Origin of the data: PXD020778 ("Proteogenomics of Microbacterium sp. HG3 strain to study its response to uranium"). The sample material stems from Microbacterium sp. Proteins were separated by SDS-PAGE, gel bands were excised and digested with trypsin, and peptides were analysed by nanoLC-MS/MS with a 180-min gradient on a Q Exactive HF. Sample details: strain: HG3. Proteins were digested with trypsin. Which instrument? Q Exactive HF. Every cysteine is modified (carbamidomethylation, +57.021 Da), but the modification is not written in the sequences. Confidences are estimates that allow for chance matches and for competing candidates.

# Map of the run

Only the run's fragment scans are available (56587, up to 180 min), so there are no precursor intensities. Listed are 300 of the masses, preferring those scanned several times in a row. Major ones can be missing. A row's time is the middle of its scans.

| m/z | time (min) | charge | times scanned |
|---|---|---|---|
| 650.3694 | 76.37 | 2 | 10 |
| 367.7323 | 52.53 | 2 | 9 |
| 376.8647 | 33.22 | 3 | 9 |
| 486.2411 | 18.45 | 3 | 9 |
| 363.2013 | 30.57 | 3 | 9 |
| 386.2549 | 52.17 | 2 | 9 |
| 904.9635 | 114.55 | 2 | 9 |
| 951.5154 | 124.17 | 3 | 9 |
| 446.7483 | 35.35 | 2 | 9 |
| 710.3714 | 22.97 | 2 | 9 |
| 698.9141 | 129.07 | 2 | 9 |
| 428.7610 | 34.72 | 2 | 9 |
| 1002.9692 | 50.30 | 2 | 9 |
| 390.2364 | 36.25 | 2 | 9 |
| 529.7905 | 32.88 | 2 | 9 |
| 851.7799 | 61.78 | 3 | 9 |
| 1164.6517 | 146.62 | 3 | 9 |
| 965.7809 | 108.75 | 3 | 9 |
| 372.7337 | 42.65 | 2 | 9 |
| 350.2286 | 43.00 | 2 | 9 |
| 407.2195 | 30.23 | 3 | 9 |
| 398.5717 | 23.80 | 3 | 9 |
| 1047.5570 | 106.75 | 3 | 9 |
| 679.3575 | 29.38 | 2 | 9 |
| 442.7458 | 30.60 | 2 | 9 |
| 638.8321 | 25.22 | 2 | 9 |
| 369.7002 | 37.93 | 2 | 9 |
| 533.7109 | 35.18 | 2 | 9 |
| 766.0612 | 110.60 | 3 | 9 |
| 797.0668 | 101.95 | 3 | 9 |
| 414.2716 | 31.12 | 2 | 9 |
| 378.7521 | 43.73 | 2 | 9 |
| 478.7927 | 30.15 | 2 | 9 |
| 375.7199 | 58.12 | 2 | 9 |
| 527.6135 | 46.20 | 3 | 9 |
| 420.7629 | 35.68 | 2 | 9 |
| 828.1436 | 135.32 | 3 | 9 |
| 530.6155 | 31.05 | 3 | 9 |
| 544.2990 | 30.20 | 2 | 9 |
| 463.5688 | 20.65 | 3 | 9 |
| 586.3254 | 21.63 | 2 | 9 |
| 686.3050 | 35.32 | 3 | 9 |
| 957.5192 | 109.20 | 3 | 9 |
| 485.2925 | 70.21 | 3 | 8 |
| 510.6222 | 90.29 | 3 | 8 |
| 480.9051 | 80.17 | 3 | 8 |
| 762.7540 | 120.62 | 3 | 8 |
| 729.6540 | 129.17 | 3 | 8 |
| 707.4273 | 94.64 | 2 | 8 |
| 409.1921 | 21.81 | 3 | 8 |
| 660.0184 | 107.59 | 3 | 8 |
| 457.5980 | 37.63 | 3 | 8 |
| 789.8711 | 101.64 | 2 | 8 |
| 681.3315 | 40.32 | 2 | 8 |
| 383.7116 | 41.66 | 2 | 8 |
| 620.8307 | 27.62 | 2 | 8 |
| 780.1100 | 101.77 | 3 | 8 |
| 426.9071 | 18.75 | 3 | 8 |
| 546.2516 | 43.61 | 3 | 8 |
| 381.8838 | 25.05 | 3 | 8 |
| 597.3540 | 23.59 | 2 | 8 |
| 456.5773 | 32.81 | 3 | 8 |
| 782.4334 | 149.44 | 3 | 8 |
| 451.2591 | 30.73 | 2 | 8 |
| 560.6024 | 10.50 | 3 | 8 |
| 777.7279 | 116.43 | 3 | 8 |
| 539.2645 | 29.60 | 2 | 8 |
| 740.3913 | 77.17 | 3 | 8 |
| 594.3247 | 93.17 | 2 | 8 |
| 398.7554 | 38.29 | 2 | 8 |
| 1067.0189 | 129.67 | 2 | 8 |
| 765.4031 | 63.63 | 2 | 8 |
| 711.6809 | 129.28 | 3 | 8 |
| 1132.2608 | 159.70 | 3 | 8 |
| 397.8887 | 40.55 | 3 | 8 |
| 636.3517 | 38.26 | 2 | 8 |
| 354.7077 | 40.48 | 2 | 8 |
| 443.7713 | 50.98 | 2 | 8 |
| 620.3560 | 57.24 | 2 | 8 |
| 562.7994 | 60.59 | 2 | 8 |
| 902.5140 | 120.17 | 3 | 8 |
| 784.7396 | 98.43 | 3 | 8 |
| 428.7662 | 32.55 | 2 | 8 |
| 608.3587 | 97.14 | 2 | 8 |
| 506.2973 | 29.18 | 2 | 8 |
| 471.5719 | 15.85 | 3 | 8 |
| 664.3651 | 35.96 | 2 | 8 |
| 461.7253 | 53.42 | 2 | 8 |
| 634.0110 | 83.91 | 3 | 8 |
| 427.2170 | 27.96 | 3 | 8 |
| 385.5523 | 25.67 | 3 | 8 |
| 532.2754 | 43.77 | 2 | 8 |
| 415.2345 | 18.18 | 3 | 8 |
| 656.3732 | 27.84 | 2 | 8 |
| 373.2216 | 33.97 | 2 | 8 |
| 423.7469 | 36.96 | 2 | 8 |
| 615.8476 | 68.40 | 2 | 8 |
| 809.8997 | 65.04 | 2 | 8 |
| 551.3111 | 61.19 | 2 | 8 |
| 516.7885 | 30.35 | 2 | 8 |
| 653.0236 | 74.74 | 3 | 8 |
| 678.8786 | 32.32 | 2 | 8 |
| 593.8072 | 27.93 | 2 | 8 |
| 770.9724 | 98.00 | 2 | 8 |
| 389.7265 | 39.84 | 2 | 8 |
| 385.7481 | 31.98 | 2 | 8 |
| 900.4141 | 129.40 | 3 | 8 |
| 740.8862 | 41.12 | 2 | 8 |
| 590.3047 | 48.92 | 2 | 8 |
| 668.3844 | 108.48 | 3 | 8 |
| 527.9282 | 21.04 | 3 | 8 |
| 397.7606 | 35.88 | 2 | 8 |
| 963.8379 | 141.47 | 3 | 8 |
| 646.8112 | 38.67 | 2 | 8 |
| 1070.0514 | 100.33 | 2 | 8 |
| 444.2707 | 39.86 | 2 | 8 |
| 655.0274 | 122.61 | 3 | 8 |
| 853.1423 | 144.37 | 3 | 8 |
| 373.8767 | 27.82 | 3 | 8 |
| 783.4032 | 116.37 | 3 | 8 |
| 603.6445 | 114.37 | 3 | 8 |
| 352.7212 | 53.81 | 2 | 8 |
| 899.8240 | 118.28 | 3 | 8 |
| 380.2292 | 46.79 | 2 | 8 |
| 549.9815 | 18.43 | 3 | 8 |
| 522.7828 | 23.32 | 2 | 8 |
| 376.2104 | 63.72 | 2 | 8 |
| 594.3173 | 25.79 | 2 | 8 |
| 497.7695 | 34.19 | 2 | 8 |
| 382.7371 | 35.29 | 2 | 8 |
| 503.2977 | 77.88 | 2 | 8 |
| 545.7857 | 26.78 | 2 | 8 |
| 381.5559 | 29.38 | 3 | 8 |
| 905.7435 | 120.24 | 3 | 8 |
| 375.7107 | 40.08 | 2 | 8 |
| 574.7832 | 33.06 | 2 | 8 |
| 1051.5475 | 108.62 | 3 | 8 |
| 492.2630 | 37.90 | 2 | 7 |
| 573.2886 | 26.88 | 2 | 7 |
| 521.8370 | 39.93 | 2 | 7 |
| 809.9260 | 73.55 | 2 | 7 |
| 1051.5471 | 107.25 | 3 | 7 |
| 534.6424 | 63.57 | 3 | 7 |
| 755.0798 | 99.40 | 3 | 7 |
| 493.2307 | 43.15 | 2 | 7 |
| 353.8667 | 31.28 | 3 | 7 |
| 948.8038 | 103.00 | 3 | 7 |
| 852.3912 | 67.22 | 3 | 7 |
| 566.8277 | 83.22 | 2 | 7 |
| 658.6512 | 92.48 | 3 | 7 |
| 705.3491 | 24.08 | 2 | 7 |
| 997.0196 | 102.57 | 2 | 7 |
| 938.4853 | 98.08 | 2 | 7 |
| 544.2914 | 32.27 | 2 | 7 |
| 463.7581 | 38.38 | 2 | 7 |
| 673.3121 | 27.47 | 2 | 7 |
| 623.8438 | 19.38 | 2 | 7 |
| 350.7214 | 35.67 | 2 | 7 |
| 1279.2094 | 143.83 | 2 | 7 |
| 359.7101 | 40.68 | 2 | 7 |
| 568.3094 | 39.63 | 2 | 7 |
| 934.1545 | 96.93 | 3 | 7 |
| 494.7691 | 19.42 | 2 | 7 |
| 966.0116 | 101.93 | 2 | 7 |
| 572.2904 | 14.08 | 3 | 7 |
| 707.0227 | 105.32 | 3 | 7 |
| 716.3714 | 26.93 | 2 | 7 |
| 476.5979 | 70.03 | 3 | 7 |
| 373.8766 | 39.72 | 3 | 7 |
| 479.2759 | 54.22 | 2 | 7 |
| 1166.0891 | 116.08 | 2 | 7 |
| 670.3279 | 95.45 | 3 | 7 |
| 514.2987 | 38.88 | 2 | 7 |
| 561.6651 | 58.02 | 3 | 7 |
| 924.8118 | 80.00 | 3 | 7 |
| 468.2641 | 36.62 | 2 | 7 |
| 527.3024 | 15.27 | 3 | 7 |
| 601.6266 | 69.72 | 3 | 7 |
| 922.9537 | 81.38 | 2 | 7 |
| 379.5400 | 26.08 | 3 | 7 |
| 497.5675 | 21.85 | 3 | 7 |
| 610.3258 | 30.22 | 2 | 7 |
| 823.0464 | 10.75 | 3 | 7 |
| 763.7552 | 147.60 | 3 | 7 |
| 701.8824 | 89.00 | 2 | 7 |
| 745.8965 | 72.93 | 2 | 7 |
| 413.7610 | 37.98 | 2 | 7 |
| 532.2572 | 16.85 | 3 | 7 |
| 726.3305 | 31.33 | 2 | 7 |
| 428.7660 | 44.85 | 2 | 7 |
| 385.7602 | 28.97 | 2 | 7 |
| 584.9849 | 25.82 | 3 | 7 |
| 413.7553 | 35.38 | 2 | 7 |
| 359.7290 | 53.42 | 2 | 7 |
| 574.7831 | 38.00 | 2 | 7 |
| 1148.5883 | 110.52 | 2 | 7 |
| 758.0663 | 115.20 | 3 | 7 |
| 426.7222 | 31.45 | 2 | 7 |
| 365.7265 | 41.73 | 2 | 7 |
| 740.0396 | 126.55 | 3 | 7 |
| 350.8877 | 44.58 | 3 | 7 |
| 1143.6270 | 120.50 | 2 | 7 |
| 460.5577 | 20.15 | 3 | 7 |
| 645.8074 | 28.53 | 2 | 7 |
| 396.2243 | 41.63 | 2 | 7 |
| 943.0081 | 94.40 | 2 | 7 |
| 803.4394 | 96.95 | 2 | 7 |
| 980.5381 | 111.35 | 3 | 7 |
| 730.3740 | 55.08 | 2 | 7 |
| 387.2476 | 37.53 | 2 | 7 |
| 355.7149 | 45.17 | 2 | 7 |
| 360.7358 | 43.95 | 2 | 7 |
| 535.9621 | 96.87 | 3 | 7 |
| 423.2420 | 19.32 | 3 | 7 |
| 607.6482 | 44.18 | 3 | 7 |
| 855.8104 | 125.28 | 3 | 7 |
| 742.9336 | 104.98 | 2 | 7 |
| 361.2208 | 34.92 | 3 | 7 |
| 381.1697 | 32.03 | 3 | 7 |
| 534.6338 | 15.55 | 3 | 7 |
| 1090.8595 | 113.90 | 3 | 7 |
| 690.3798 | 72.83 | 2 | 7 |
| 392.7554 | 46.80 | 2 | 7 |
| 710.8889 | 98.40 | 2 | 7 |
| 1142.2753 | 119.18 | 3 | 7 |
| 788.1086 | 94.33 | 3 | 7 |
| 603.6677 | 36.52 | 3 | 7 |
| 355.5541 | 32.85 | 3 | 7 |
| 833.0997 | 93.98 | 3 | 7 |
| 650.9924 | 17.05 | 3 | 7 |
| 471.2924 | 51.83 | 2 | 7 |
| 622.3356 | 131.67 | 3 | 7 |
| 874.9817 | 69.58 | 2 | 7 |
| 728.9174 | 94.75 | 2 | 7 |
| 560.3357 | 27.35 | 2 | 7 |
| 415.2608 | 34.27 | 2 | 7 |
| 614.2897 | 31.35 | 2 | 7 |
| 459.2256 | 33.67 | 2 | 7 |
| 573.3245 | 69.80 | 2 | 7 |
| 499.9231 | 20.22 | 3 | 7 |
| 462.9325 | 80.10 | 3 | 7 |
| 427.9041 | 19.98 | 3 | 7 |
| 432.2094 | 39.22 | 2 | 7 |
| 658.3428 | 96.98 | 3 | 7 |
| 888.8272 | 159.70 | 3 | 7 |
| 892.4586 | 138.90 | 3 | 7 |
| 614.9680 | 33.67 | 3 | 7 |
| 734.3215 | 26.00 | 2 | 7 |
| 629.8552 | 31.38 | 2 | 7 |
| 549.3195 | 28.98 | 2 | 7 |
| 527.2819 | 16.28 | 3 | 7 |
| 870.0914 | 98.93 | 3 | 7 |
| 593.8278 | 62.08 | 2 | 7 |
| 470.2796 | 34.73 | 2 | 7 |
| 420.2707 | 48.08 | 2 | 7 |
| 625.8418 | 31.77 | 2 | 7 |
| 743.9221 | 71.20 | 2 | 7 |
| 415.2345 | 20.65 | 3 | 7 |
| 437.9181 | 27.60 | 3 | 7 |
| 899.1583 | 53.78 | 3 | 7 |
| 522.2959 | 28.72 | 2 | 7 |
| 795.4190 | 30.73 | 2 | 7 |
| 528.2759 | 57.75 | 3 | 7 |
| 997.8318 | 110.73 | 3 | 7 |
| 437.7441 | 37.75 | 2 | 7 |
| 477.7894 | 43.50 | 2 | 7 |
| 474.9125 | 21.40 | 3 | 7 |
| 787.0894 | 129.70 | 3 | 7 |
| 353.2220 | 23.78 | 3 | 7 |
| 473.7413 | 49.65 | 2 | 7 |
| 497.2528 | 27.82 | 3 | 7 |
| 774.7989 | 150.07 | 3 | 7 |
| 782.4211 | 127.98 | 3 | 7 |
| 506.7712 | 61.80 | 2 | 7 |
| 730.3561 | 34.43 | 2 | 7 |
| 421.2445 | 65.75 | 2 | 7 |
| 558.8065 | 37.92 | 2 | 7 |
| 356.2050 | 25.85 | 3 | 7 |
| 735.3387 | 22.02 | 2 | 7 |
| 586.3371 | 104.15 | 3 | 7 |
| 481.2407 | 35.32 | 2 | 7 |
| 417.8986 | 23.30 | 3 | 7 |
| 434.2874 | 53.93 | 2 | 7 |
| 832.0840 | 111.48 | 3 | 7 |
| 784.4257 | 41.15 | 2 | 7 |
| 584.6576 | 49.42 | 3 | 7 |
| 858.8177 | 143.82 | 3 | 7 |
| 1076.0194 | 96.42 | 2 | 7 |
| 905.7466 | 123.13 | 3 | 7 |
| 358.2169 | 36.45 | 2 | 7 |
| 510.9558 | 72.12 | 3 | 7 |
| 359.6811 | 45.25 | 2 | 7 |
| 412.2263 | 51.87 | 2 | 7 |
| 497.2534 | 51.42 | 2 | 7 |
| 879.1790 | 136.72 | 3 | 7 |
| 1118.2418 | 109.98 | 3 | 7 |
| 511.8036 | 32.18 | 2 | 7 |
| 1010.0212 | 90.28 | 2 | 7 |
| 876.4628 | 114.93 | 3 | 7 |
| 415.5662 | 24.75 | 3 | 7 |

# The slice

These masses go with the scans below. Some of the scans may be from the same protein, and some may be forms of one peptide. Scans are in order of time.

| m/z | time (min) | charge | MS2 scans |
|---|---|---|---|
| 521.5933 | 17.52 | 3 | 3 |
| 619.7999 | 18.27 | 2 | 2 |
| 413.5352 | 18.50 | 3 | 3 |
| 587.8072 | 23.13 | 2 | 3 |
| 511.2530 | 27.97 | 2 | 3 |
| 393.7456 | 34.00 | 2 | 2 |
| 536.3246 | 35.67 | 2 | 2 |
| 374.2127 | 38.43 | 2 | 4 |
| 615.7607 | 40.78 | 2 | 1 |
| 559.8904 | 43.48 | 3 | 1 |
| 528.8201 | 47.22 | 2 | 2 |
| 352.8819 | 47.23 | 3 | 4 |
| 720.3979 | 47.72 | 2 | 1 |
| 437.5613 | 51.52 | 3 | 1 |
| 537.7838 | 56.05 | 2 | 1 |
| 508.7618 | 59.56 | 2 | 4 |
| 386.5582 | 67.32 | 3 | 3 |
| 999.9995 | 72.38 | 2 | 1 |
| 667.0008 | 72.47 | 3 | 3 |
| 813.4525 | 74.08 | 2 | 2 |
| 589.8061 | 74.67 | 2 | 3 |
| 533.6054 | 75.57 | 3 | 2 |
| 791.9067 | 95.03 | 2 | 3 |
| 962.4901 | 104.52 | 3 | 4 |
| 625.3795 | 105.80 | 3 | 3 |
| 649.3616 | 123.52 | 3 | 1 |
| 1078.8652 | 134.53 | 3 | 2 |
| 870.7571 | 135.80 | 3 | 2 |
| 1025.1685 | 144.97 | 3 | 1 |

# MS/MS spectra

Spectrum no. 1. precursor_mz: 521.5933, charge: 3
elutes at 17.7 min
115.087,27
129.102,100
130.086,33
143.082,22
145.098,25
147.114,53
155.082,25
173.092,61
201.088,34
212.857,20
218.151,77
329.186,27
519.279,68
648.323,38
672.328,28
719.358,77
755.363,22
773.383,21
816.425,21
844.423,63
Matches:
1) ADDRTLTAAEATEAK - almost certain, 99%
Fragment ions:
ion	m/z
y1	147.114
y2	218.151
y5	519.279
y6	648.323
y7	719.358
b6	672.328
b7	773.383
b8	844.423
y1-H2O	129.102
y1-NH3	130.086
y3-H2O	329.186
b7-H2O	755.363
a8	816.425
internal AA-CO	115.087
internal AA	143.082
internal TA-CO	145.098
internal TA-H2O	155.082
internal TA	173.092
internal AE	201.088

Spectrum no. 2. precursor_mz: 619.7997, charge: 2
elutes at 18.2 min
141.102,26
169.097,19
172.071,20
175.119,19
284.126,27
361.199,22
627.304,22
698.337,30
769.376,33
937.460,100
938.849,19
Matches:
1) VSDPAAAHEWR - almost certain, 99%
Fragment ions:
ion	m/z
y1	175.119
y2	361.199
y4	627.304
y5	698.337
y6	769.376
y8	937.460
b2-H2O	169.097
b3-H2O	284.126

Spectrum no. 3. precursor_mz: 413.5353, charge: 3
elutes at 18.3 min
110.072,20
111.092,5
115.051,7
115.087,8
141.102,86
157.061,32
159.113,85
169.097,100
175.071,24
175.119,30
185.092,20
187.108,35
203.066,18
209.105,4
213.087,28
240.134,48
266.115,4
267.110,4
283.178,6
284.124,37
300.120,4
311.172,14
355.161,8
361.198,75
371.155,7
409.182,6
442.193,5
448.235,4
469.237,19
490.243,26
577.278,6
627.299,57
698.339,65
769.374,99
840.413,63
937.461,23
The same neutral mass as scan 2, at another charge and at about the same time. The peaks in common include scan 2's y1, y2, y4, y5, y6 and y8.
Matches:
1) VSDPAAAHEWR - almost certain, 99%
Fragment ions:
ion	m/z
y1	175.119
y2	361.198
y3	490.243
y4	627.299
y5	698.339
y6	769.374
y7	840.413
y8	937.461
y8(2+)	469.237
b2	187.108
b2-H2O	169.097
b3-H2O	284.124
a2	159.113
internal SD-CO	175.071
internal DP-CO	185.092
internal SD	203.066
internal AH	209.105
internal DP	213.087
internal PAA	240.134
internal HE	267.110
internal SDP	300.120
internal PAAA	311.172
internal DPAA	355.161
internal SDPA	371.155
internal AAHE	409.182
immonium H	110.072

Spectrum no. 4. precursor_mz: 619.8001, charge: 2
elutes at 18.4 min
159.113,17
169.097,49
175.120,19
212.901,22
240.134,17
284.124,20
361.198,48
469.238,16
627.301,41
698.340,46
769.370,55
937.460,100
Same precursor as scan 2 and at about the same time. Recurring here: scan 2's y1, y2, y4, y5, y6 and y8.
Matches:
1) VSDPAAAHEWR - almost certain, 99%
Fragment ions:
ion	m/z
y1	175.120
y2	361.198
y4	627.301
y5	698.340
y6	769.370
y8	937.460
y8(2+)	469.238
b2-H2O	169.097
b3-H2O	284.124
a2	159.113
internal PAA	240.134

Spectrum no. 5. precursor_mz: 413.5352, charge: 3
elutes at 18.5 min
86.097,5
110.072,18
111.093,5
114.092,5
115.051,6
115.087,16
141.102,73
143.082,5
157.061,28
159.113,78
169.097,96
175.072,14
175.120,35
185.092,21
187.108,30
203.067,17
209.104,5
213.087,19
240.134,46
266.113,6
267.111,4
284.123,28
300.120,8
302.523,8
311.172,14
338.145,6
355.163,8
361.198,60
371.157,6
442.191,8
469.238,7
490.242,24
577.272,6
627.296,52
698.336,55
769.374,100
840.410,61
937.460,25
Same precursor as scan 3 and at about the same time. The peaks in common include that scan's y2, y3, y4, y5, y6, y7, y8 and y8(2+).
Matches:
1) VSDPAAAHEWR - almost certain, 99%
Fragment ions:
ion	m/z
y1	175.120
y2	361.198
y3	490.242
y4	627.296
y5	698.336
y6	769.374
y7	840.410
y8	937.460
y8(2+)	469.238
b2	187.108
b2-H2O	169.097
b3-H2O	284.123
a2	159.113
internal AA-CO	115.087
internal AA	143.082
internal SD-CO	175.072
internal DP-CO	185.092
internal SD	203.067
internal AH	209.104
internal DP	213.087
internal PAA	240.134
internal HE	267.111
internal SDP	300.120
internal PAAA	311.172
internal AHE	338.145
internal DPAA	355.163
internal SDPA	371.157
internal PAAAHE	577.272
immonium H	110.072

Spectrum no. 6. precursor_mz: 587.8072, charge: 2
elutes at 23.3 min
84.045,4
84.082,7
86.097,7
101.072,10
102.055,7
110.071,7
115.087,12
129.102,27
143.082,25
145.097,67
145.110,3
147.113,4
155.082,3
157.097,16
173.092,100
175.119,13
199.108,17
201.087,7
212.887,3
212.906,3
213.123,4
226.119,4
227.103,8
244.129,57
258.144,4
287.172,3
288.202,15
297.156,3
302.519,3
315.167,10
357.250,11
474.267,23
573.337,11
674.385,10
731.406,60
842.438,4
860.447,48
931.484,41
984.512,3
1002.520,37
Matches:
1) TAAAEGTVGELR - almost certain, 99%
Fragment ions:
ion	m/z
y1	175.119
y2	288.202
y4	474.267
y5	573.337
y6	674.385
y7	731.406
y8	860.447
y9	931.484
y10	1002.520
b2	173.092
b3	244.129
b4	315.167
y8-H2O	842.438
y10-H2O	984.512
b2-H2O	155.082
b3-H2O	226.119
b4-H2O	297.156
a2	145.097
a4	287.172
internal AA-CO	115.087
internal VG-CO	129.102
internal AA	143.082
internal VG	157.097
internal AE	201.087
internal GTV	258.144
immonium E-H2O	84.045
immonium L/I	86.097
immonium E	102.055

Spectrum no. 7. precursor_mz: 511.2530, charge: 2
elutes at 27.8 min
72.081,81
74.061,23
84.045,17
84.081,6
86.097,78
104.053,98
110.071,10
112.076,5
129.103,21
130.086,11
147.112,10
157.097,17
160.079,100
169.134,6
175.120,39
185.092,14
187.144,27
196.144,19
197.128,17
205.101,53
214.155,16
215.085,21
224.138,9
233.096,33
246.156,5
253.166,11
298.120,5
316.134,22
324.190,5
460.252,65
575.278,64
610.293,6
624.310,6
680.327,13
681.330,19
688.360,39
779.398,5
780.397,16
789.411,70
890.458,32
Matches:
1) MTTLDGVER - almost certain, 99%
Fragment ions:
ion	m/z
y1	175.120
y4	460.252
y5	575.278
y6	688.360
y7	789.411
y8	890.458
b2	233.096
b2-H2O	215.085
b3-H2O	316.134
a2	205.101
internal GV-CO	129.103
internal GV	157.097
immonium V	72.081
immonium T	74.061
immonium E-H2O	84.045
immonium L/I	86.097
immonium M	104.053

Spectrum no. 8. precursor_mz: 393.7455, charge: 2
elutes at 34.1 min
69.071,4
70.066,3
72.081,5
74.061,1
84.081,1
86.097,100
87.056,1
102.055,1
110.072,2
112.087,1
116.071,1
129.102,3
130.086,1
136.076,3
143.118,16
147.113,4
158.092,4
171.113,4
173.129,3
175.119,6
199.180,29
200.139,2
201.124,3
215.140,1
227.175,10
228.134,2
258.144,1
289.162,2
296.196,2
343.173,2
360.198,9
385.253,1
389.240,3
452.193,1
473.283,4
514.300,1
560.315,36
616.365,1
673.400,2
Matches:
1) ILSLAGGR - almost certain, 99%
Fragment ions:
ion	m/z
y1	175.119
y3	289.162
y4	360.198
y5	473.283
y6	560.315
y7	673.400
b2	227.175
y1-NH3	158.092
y4-NH3	343.173
b3-H2O	296.196
a2	199.180
internal LS-CO	173.129
internal LS	201.124
immonium L/I	86.097
immonium R-NH3	112.087

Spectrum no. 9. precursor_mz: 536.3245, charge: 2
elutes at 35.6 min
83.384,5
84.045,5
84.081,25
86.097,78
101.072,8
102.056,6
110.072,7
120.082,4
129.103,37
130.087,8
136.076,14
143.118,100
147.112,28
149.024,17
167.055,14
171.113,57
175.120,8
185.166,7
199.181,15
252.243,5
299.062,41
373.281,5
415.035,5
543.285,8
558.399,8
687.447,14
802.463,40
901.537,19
Matches:
1) GLVDEGKLIK - almost certain, 99%
Fragment ions:
ion	m/z
y1	147.112
y3	373.281
y5	558.399
y6	687.447
y7	802.463
y8	901.537
b2	171.113
y1-H2O	129.103
y1-NH3	130.087
a2	143.118
immonium E-H2O	84.045
immonium K-NH3	84.081
immonium L/I	86.097
immonium E	102.056

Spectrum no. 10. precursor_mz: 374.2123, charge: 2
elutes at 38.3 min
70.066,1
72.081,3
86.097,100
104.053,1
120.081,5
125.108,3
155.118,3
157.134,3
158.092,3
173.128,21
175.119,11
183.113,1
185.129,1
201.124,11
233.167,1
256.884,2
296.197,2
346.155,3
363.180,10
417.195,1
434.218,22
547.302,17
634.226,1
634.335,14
Matches:
1) LSLAGMR - highly likely, 95%
Fragment ions:
ion	m/z
y1	175.119
y3	363.180
y4	434.218
y5	547.302
y6	634.335
b2	201.124
y1-NH3	158.092
y3-NH3	346.155
y4-NH3	417.195
b2-H2O	183.113
b3-H2O	296.197
a2	173.128
internal LA-CO	157.134
internal LA	185.129
immonium L/I	86.097
immonium M	104.053

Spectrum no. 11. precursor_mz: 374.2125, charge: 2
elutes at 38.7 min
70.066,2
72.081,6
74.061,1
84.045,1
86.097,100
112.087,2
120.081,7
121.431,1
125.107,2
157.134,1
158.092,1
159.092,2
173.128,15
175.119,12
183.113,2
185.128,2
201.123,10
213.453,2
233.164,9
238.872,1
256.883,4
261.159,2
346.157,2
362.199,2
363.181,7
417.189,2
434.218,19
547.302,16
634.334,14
The same precursor as scan 10 and at about the same time. Shared peaks include scan 10's b2, y1, y3, y4, y5 and y6.
Matches:
1) LSLAGMR - highly likely, 95%
Fragment ions:
ion	m/z
y1	175.119
y3	363.181
y4	434.218
y5	547.302
y6	634.334
b2	201.123
y1-NH3	158.092
y3-NH3	346.157
y4-NH3	417.189
b2-H2O	183.113
a2	173.128
internal LA-CO	157.134
internal LA	185.128
immonium L/I	86.097
immonium R-NH3	112.087

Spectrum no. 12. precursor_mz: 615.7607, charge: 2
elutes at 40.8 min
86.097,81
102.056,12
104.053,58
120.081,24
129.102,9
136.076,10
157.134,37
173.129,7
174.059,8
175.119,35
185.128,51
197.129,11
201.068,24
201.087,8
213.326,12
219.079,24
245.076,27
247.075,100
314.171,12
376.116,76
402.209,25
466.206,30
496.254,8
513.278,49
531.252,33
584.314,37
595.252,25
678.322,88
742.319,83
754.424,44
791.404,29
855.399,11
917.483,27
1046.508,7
Matches:
1) MDEIFEGSM[Oxidation]R - almost certain, 99%
Fragment ions:
ion	m/z
y1	175.119
y4	466.206
y5	595.252
y6	742.319
y7	855.399
b2	247.075
b3	376.116
y4-CH4SO	402.209
y5-CH4SO	531.252
y6-CH4SO	678.322
y7-CH4SO	791.404
a2	219.079
internal DE	245.076
immonium L/I	86.097
immonium E	102.056
immonium M	104.053
immonium F	120.081

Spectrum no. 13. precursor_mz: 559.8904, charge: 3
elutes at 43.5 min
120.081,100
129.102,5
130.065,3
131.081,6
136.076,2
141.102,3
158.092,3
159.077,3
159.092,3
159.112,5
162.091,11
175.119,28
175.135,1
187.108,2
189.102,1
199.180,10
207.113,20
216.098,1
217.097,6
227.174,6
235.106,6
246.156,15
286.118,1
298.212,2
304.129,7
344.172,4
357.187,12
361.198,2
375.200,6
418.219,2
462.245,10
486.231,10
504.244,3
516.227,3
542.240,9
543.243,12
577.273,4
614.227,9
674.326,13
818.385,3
Matches: not identified

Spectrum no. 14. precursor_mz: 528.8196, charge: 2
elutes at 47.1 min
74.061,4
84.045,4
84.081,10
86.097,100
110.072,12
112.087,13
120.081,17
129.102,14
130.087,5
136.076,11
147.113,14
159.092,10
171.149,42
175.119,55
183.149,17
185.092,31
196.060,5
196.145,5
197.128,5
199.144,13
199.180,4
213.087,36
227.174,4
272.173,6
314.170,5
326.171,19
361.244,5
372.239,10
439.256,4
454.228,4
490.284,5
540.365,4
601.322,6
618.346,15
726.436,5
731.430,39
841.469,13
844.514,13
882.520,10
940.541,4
Matches:
1) VVDWIIRR - more likely than not, 80%
2) none of these - less likely, 20%
Fragment ions:
ion	m/z
y1	175.119
y5(2+)	372.239
b2	199.144
b3	314.170
b7	882.520
y4-NH3	540.365
y5-NH3	726.436
y6-NH3	841.469
y7-NH3	940.541
a2	171.149
internal II-CO	199.180
internal II	227.174
immonium L/I	86.097
immonium R-NH3	112.087
immonium W	159.092

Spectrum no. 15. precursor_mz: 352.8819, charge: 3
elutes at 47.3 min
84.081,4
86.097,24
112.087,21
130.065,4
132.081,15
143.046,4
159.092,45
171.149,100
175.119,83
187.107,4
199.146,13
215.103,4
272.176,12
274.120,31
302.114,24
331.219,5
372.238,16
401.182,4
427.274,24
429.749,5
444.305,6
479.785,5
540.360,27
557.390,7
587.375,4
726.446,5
Matches:
1) VVDWIIRR - almost certain, 99%
Fragment ions:
ion	m/z
y1	175.119
y2	331.219
y3	444.305
y4	557.390
y5(2+)	372.238
y6(2+)	429.749
b2	199.146
y3-NH3	427.274
y4-NH3	540.360
y5-NH3	726.446
a2	171.149
internal VD-CO	187.107
internal VD	215.103
internal DW-CO	274.120
internal DW	302.114
internal VDW	401.182
immonium L/I	86.097
immonium R-NH3	112.087
immonium W	159.092

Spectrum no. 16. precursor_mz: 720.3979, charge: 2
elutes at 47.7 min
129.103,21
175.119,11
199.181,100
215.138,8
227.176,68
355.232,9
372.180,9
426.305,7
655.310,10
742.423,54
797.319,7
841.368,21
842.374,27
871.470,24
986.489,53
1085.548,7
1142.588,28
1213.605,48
Matches:
1) LLAGVDEPQAGTIR - almost certain, 99%
Fragment ions:
ion	m/z
y1	175.119
y7	742.423
y8	871.470
y9	986.489
y10	1085.548
y11	1142.588
y12	1213.605
b2	227.176
b4	355.232
a2	199.181
internal TI	215.138

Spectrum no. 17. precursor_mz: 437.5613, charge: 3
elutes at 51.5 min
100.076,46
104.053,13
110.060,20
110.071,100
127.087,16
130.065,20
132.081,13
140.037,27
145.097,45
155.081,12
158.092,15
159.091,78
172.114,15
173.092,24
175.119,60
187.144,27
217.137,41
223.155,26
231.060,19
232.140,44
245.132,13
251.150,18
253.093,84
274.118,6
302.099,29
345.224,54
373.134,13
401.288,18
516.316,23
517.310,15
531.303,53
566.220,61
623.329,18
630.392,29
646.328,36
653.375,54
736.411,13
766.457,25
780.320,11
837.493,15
Matches:
1) ATDDAALHDLLR - almost certain, 99%
Fragment ions:
ion	m/z
y1	175.119
y3	401.288
y4	516.316
y5	653.375
y6	766.457
y7	837.493
b2	173.092
y1-NH3	158.092
b2-H2O	155.081
a2	145.097
internal DDA	302.099
internal DDAA	373.134
immonium H	110.071

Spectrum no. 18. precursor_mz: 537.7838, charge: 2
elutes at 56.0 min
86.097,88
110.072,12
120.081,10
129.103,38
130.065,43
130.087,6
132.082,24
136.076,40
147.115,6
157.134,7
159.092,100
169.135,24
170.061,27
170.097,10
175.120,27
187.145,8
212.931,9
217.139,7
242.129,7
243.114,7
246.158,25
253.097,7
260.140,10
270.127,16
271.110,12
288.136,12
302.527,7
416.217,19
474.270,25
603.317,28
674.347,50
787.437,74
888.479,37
Matches:
1) WTLAEEVAR - almost certain, 99%
Fragment ions:
ion	m/z
y1	175.120
y2	246.158
y4	474.270
y5	603.317
y6	674.347
y7	787.437
y8	888.479
b2	288.136
b2-H2O	270.127
a2	260.140
immonium L/I	86.097
immonium W	159.092

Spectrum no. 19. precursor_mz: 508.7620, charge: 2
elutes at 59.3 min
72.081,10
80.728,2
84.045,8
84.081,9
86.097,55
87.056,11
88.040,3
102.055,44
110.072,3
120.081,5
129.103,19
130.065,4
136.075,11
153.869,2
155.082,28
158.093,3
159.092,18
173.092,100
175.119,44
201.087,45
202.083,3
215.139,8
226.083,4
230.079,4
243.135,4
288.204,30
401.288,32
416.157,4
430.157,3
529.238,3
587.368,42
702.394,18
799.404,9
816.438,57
Matches:
1) AENDWLLR - almost certain, 99%
Fragment ions:
ion	m/z
y1	175.119
y2	288.204
y3	401.288
y4	587.368
y5	702.394
y6	816.438
b2	201.087
b4	430.157
y1-NH3	158.093
y6-NH3	799.404
a2	173.092
internal ND-CO	202.083
internal ND	230.079
internal NDW	416.157
internal NDWL	529.238
immonium E-H2O	84.045
immonium L/I	86.097
immonium N	87.056
immonium D	88.040
immonium E	102.055
immonium W	159.092

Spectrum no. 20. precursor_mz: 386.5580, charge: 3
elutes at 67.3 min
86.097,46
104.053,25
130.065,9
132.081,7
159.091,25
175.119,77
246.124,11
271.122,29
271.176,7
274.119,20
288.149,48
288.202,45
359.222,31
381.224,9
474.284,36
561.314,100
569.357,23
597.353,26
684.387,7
Matches:
1) MRVPLSWLR - almost certain, 99%
Fragment ions:
ion	m/z
y1	175.119
y2	288.202
y3	474.284
y4	561.314
b2	288.149
b5	597.353
b6	684.387
y2-NH3	271.176
b2-NH3	271.122
a3	359.222
a5	569.357
internal SW-CO	246.124
internal SW	274.119
immonium L/I	86.097
immonium M	104.053
immonium W	159.091

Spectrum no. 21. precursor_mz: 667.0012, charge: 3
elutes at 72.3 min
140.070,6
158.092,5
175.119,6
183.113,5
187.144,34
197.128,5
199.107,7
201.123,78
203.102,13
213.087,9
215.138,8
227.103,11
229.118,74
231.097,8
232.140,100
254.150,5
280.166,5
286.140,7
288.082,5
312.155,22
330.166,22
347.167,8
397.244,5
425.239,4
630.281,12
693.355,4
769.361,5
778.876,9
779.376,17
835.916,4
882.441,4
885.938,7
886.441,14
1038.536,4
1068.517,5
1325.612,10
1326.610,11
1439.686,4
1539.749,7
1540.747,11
Matches:
1) VETLGDDIAWIRPGEDGR - highly likely, 90%
Fragment ions:
ion	m/z
y1	175.119
y2	232.140
y3	347.167
y6	630.281
y14(2+)	778.876
y16(2+)	885.938
b2	229.118
b3	330.166
y1-NH3	158.092
y7-NH3	769.361
y8-NH3	882.441
y9-NH3	1068.517
b3-H2O	312.155
b4-H2O	425.239
a2	201.123
internal TL-CO	187.144
internal TL-H2O	197.128
internal ET-CO	203.102
internal ET-H2O	213.087
internal TL	215.138
internal ET	231.097
internal LGD	286.140
internal GDD	288.082
y14(2+) 13C	779.376
y16(2+) 13C	886.441

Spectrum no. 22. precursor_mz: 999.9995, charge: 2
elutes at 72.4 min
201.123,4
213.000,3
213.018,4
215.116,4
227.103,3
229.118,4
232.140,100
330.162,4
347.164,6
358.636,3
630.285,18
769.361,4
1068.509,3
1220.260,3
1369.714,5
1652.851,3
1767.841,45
Same neutral mass as scan 21, at another charge and at about the same time. Recurring here: scan 21's b2, b3, y2, y3 and y6.
Matches:
1) VETLGDDIAWIRPGEDGR - highly likely, 90%
Fragment ions:
ion	m/z
y2	232.140
y3	347.164
y6	630.285
b2	229.118
b3	330.162
b12	1369.714
b15	1652.851
b16	1767.841
y2-NH3	215.116
y7-NH3	769.361
y9-NH3	1068.509
a2	201.123

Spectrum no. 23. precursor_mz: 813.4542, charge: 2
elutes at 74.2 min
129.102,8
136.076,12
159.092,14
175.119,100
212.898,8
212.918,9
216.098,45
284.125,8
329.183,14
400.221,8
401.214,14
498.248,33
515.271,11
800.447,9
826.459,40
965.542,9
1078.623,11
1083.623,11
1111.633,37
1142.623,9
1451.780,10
Matches:
1) TNLAMLRPTIPGWR - highly likely, 90%
Fragment ions:
ion	m/z
y1	175.119
y4	515.271
y7	826.459
b2	216.098
b3	329.183
b4	400.221
b7	800.447
b10	1111.633
b13	1451.780
y4-NH3	498.248
y8-NH3	965.542
y9-NH3	1078.623
immonium W	159.092

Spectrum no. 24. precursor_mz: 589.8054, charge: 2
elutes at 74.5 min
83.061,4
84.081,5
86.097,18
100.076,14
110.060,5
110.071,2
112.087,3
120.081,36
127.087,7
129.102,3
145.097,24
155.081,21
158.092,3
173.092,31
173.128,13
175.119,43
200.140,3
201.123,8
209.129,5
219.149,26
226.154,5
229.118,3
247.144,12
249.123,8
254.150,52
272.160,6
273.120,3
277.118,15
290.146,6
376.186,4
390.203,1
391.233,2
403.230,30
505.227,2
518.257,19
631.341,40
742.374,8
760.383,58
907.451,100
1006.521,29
Matches:
1) ATVFELDLDR - almost certain, 99%
Fragment ions:
ion	m/z
y1	175.119
y2	290.146
y3	403.230
y4	518.257
y5	631.341
y6	760.383
y7	907.451
y8	1006.521
b2	173.092
b3	272.160
y1-NH3	158.092
y2-NH3	273.120
y6-H2O	742.374
b2-H2O	155.081
b3-H2O	254.150
a2	145.097
internal TV-CO	173.128
internal TV	201.123
internal VF-CO	219.149
internal LD	229.118
internal VF	247.144
internal FE-CO	249.123
internal FE	277.118
internal VFE	376.186
internal FEL	390.203
internal FELD	505.227
immonium L/I	86.097
immonium R-NH3	112.087
immonium F	120.081

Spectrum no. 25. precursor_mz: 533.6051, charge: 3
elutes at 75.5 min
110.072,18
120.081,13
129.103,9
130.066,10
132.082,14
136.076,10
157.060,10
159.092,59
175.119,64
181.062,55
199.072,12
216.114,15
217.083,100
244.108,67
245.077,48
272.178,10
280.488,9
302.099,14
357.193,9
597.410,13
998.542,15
Matches:
1) DEGWLAEHM[Oxidation]LLIR - highly likely, 90%
Fragment ions:
ion	m/z
y1	175.119
y8	998.542
b2	245.077
b3	302.099
y5-CH4SO	597.410
a2	217.083
internal GW-CO	216.114
internal GW	244.108
internal GWL	357.193
immonium H	110.072
immonium W	159.092

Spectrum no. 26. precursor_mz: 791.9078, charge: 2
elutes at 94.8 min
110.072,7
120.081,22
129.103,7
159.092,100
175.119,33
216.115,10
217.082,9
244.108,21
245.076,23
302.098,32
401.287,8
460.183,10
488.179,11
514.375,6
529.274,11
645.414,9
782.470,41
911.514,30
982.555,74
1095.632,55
Relative to scan 25, the neutral mass is about 15.99 Da lighter. Recurring here: that scan's b2, b3 and y1. Shifted by that mass: scan 25's y8 to 982.555.
Matches:
1) DEGWLAEHMLLIR - almost certain, 99%
Fragment ions:
ion	m/z
y1	175.119
y3	401.287
y4	514.375
y5	645.414
y6	782.470
y7	911.514
y8	982.555
y9	1095.632
b2	245.076
b3	302.098
b4	488.179
a2	217.082
a4	460.183
internal GW-CO	216.115
internal GW	244.108
immonium H	110.072
immonium W	159.092

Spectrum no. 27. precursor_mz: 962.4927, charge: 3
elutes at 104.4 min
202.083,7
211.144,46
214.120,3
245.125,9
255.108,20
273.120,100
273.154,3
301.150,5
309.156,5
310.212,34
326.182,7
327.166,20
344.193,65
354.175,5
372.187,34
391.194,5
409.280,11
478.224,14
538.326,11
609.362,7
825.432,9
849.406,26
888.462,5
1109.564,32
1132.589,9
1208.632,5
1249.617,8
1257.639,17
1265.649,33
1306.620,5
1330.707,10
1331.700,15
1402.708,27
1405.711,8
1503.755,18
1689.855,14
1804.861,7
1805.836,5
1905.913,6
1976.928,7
Matches:
1) ASNVPLVVEATDWTHGVFLGSNISSER - highly likely, 90%
Fragment ions:
ion	m/z
y3	391.194
y4	478.224
y8	849.406
y10	1109.564
y11	1208.632
y12	1265.649
y13	1402.708
y14	1503.755
y16	1804.861
y17	1905.913
y23(2+)	1257.639
b3	273.120
b4	372.187
b3-H2O	255.108
b4-H2O	354.175
a3	245.125
a4	344.193
internal SN	202.083
internal PL	211.144
internal NV	214.120
internal SNV	301.150
internal VPL	310.212
internal VPLV	409.280
internal PLVVE	538.326
internal PLVVEA	609.362

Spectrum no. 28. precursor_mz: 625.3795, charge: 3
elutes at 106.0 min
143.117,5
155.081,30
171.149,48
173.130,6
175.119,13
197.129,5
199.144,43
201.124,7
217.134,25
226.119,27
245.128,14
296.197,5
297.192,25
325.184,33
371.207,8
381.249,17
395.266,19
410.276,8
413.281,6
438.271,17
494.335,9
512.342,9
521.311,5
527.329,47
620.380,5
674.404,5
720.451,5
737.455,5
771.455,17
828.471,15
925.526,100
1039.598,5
Matches:
1) VVVTLPGAVLPGPFPIAAR - almost certain, 99%
Fragment ions:
ion	m/z
y1	175.119
y5	527.329
y6	674.404
y7	771.455
y8	828.471
y9	925.526
b2	199.144
b5	512.342
b8	737.455
b4-H2O	381.249
b5-H2O	494.335
a2	171.149
internal PG	155.081
internal VT-CO	173.130
internal VT	201.124
internal PF-CO	217.134
internal PGA	226.119
internal PF	245.128
internal PGAV	325.184
internal PGAVL	438.271

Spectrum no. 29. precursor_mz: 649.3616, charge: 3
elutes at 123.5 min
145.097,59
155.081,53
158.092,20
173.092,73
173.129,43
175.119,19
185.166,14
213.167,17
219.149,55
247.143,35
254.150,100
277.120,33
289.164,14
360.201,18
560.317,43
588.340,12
Compared with scan 8, the neutral mass is about 1159.59 Da heavier. The peaks in common include that scan's y1, y3, y4 and y6.
Matches:
1) ATVFELDLDRILSLAGGR - highly likely, 90%
Fragment ions:
ion	m/z
y1	175.119
y3	289.164
y4	360.201
y6	560.317
b2	173.092
y1-NH3	158.092
b2-H2O	155.081
b3-H2O	254.150
a2	145.097
internal VF-CO	219.149
internal VF	247.143
internal FE	277.120

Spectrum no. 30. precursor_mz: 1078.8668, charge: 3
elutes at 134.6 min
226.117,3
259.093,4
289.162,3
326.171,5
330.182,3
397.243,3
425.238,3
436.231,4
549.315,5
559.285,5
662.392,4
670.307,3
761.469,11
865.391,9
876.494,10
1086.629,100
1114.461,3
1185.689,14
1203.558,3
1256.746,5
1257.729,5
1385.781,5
Matches:
1) FTVSAAQCPQISEDWEEAVPLDVILFGGR - highly likely, 90%
Fragment ions:
ion	m/z
y3	289.162
y4	436.231
y5	549.315
y6	662.392
y7	761.469
y8	876.494
y10	1086.629
y11	1185.689
y12	1256.746
y13	1385.781
b8	865.391
b3-H2O	330.182
b6-H2O	559.285
internal PQ	226.117
internal EE	259.093
internal PLD	326.171
internal VPLD	425.238
internal PQISED	670.307

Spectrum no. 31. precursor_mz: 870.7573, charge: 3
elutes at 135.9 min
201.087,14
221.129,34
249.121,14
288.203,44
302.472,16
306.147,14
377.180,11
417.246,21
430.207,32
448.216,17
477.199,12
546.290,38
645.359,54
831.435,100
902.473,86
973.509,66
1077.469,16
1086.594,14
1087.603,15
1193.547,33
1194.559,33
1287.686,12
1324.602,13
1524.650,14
Matches:
1) TFGAAPTYDTPAMAELAAWVEEIR - almost certain, 99%
Fragment ions:
ion	m/z
y2	288.203
y3	417.246
y4	546.290
y5	645.359
y6	831.435
y7	902.473
y8	973.509
y9	1086.594
b2	249.121
b3	306.147
b4	377.180
b5	448.216
b12	1193.547
b13	1324.602
b15	1524.650
b5-H2O	430.207
a2	221.129
internal AE	201.087
internal PTYD	477.199
y9 13C	1087.603
b12 13C	1194.559

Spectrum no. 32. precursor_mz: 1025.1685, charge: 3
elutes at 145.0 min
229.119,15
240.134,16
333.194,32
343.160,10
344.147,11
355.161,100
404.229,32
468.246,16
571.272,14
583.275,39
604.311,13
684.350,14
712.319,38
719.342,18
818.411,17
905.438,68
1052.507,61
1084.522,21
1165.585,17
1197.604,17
Matches:
1) VEDLNLDGLDIPAADLDELFSVDAEAWK - almost certain, 99%
Fragment ions:
ion	m/z
y2	333.194
y3	404.229
y5	604.311
y6	719.342
y7	818.411
y8	905.438
y9	1052.507
y10	1165.585
b2	229.119
b3	344.147
b5	571.272
b6	684.350
b10	1084.522
b11	1197.604
internal PAA	240.134
internal DLN	343.160
internal PAAD	355.161
internal PAADL	468.246
internal PAADLD	583.275

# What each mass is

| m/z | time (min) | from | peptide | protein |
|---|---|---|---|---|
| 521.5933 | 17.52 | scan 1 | ADDRTLTAAEATEAK | a variant or close relative of pheT |
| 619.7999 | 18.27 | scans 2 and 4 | VSDPAAAHEWR | - |
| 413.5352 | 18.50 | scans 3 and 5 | VSDPAAAHEWR | - |
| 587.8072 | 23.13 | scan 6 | TAAAEGTVGELR | pckG |
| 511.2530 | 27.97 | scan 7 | MTTLDGVER | pheT |
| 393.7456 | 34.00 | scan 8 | ILSLAGGR | pheT |
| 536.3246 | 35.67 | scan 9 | GLVDEGKLIK | pckG |
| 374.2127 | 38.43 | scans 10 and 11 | LSLAGMR | pheT |
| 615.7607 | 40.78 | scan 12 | MDEIFEGSM[Oxidation]R | pckG |
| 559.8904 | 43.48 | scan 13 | unknown | - |
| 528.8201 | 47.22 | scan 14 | VVDWIIRR (uncertain) | pckG, if the peptide is right |
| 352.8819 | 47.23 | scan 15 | VVDWIIRR | pckG |
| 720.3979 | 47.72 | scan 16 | LLAGVDEPQAGTIR | ABC-F family ATP-binding cassette domain-containing protein (A0AAJ5SI41) |
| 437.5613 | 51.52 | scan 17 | ATDDAALHDLLR | - |
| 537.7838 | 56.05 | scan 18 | WTLAEEVAR | pheT |
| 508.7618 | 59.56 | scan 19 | AENDWLLR | pckG |
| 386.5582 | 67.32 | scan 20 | MRVPLSWLR | pheT |
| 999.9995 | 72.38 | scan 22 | VETLGDDIAWIRPGEDGR | pckG |
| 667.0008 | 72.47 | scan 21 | VETLGDDIAWIRPGEDGR | pckG |
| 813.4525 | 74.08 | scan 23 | TNLAMLRPTIPGWR | pckG |
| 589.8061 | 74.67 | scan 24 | ATVFELDLDR | pheT |
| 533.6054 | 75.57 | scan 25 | DEGWLAEHM[Oxidation]LLIR | pckG |
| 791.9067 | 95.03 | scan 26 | DEGWLAEHMLLIR | pckG |
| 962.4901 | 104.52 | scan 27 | ASNVPLVVEATDWTHGVFLGSNISSER | pckG |
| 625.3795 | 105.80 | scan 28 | VVVTLPGAVLPGPFPIAAR | pheT |
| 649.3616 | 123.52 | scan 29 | ATVFELDLDRILSLAGGR | pheT |
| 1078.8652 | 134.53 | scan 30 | FTVSAAQCPQISEDWEEAVPLDVILFGGR | pckG |
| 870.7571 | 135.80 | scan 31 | TFGAAPTYDTPAMAELAAWVEEIR | pckG |
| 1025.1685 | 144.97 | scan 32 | VEDLNLDGLDIPAADLDELFSVDAEAWK | pckG |

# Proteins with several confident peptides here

- Scans 1, 7, 8, 10, 11, 18, 20, 24, 28 and 29: 9 peptides of Phenylalanine--tRNA ligase beta subunit (pheT, A0AAJ5VDG8, Microbacterium maritypicum) or of its close relatives.
- Scans 6, 9, 12, 15, 19, 21, 22, 23, 25, 26, 27, 30, 31 and 32: 12 peptides of Phosphoenolpyruvate carboxykinase [GTP] (pckG, A0AAJ5SK89, Microbacterium maritypicum). These scans cover residues 19-42, 58-75, 127-136, 257-269, 291-322, 404-432, 434-472, 533-540 and 558-585 of its 620 residues. Scan 14 may belong here too.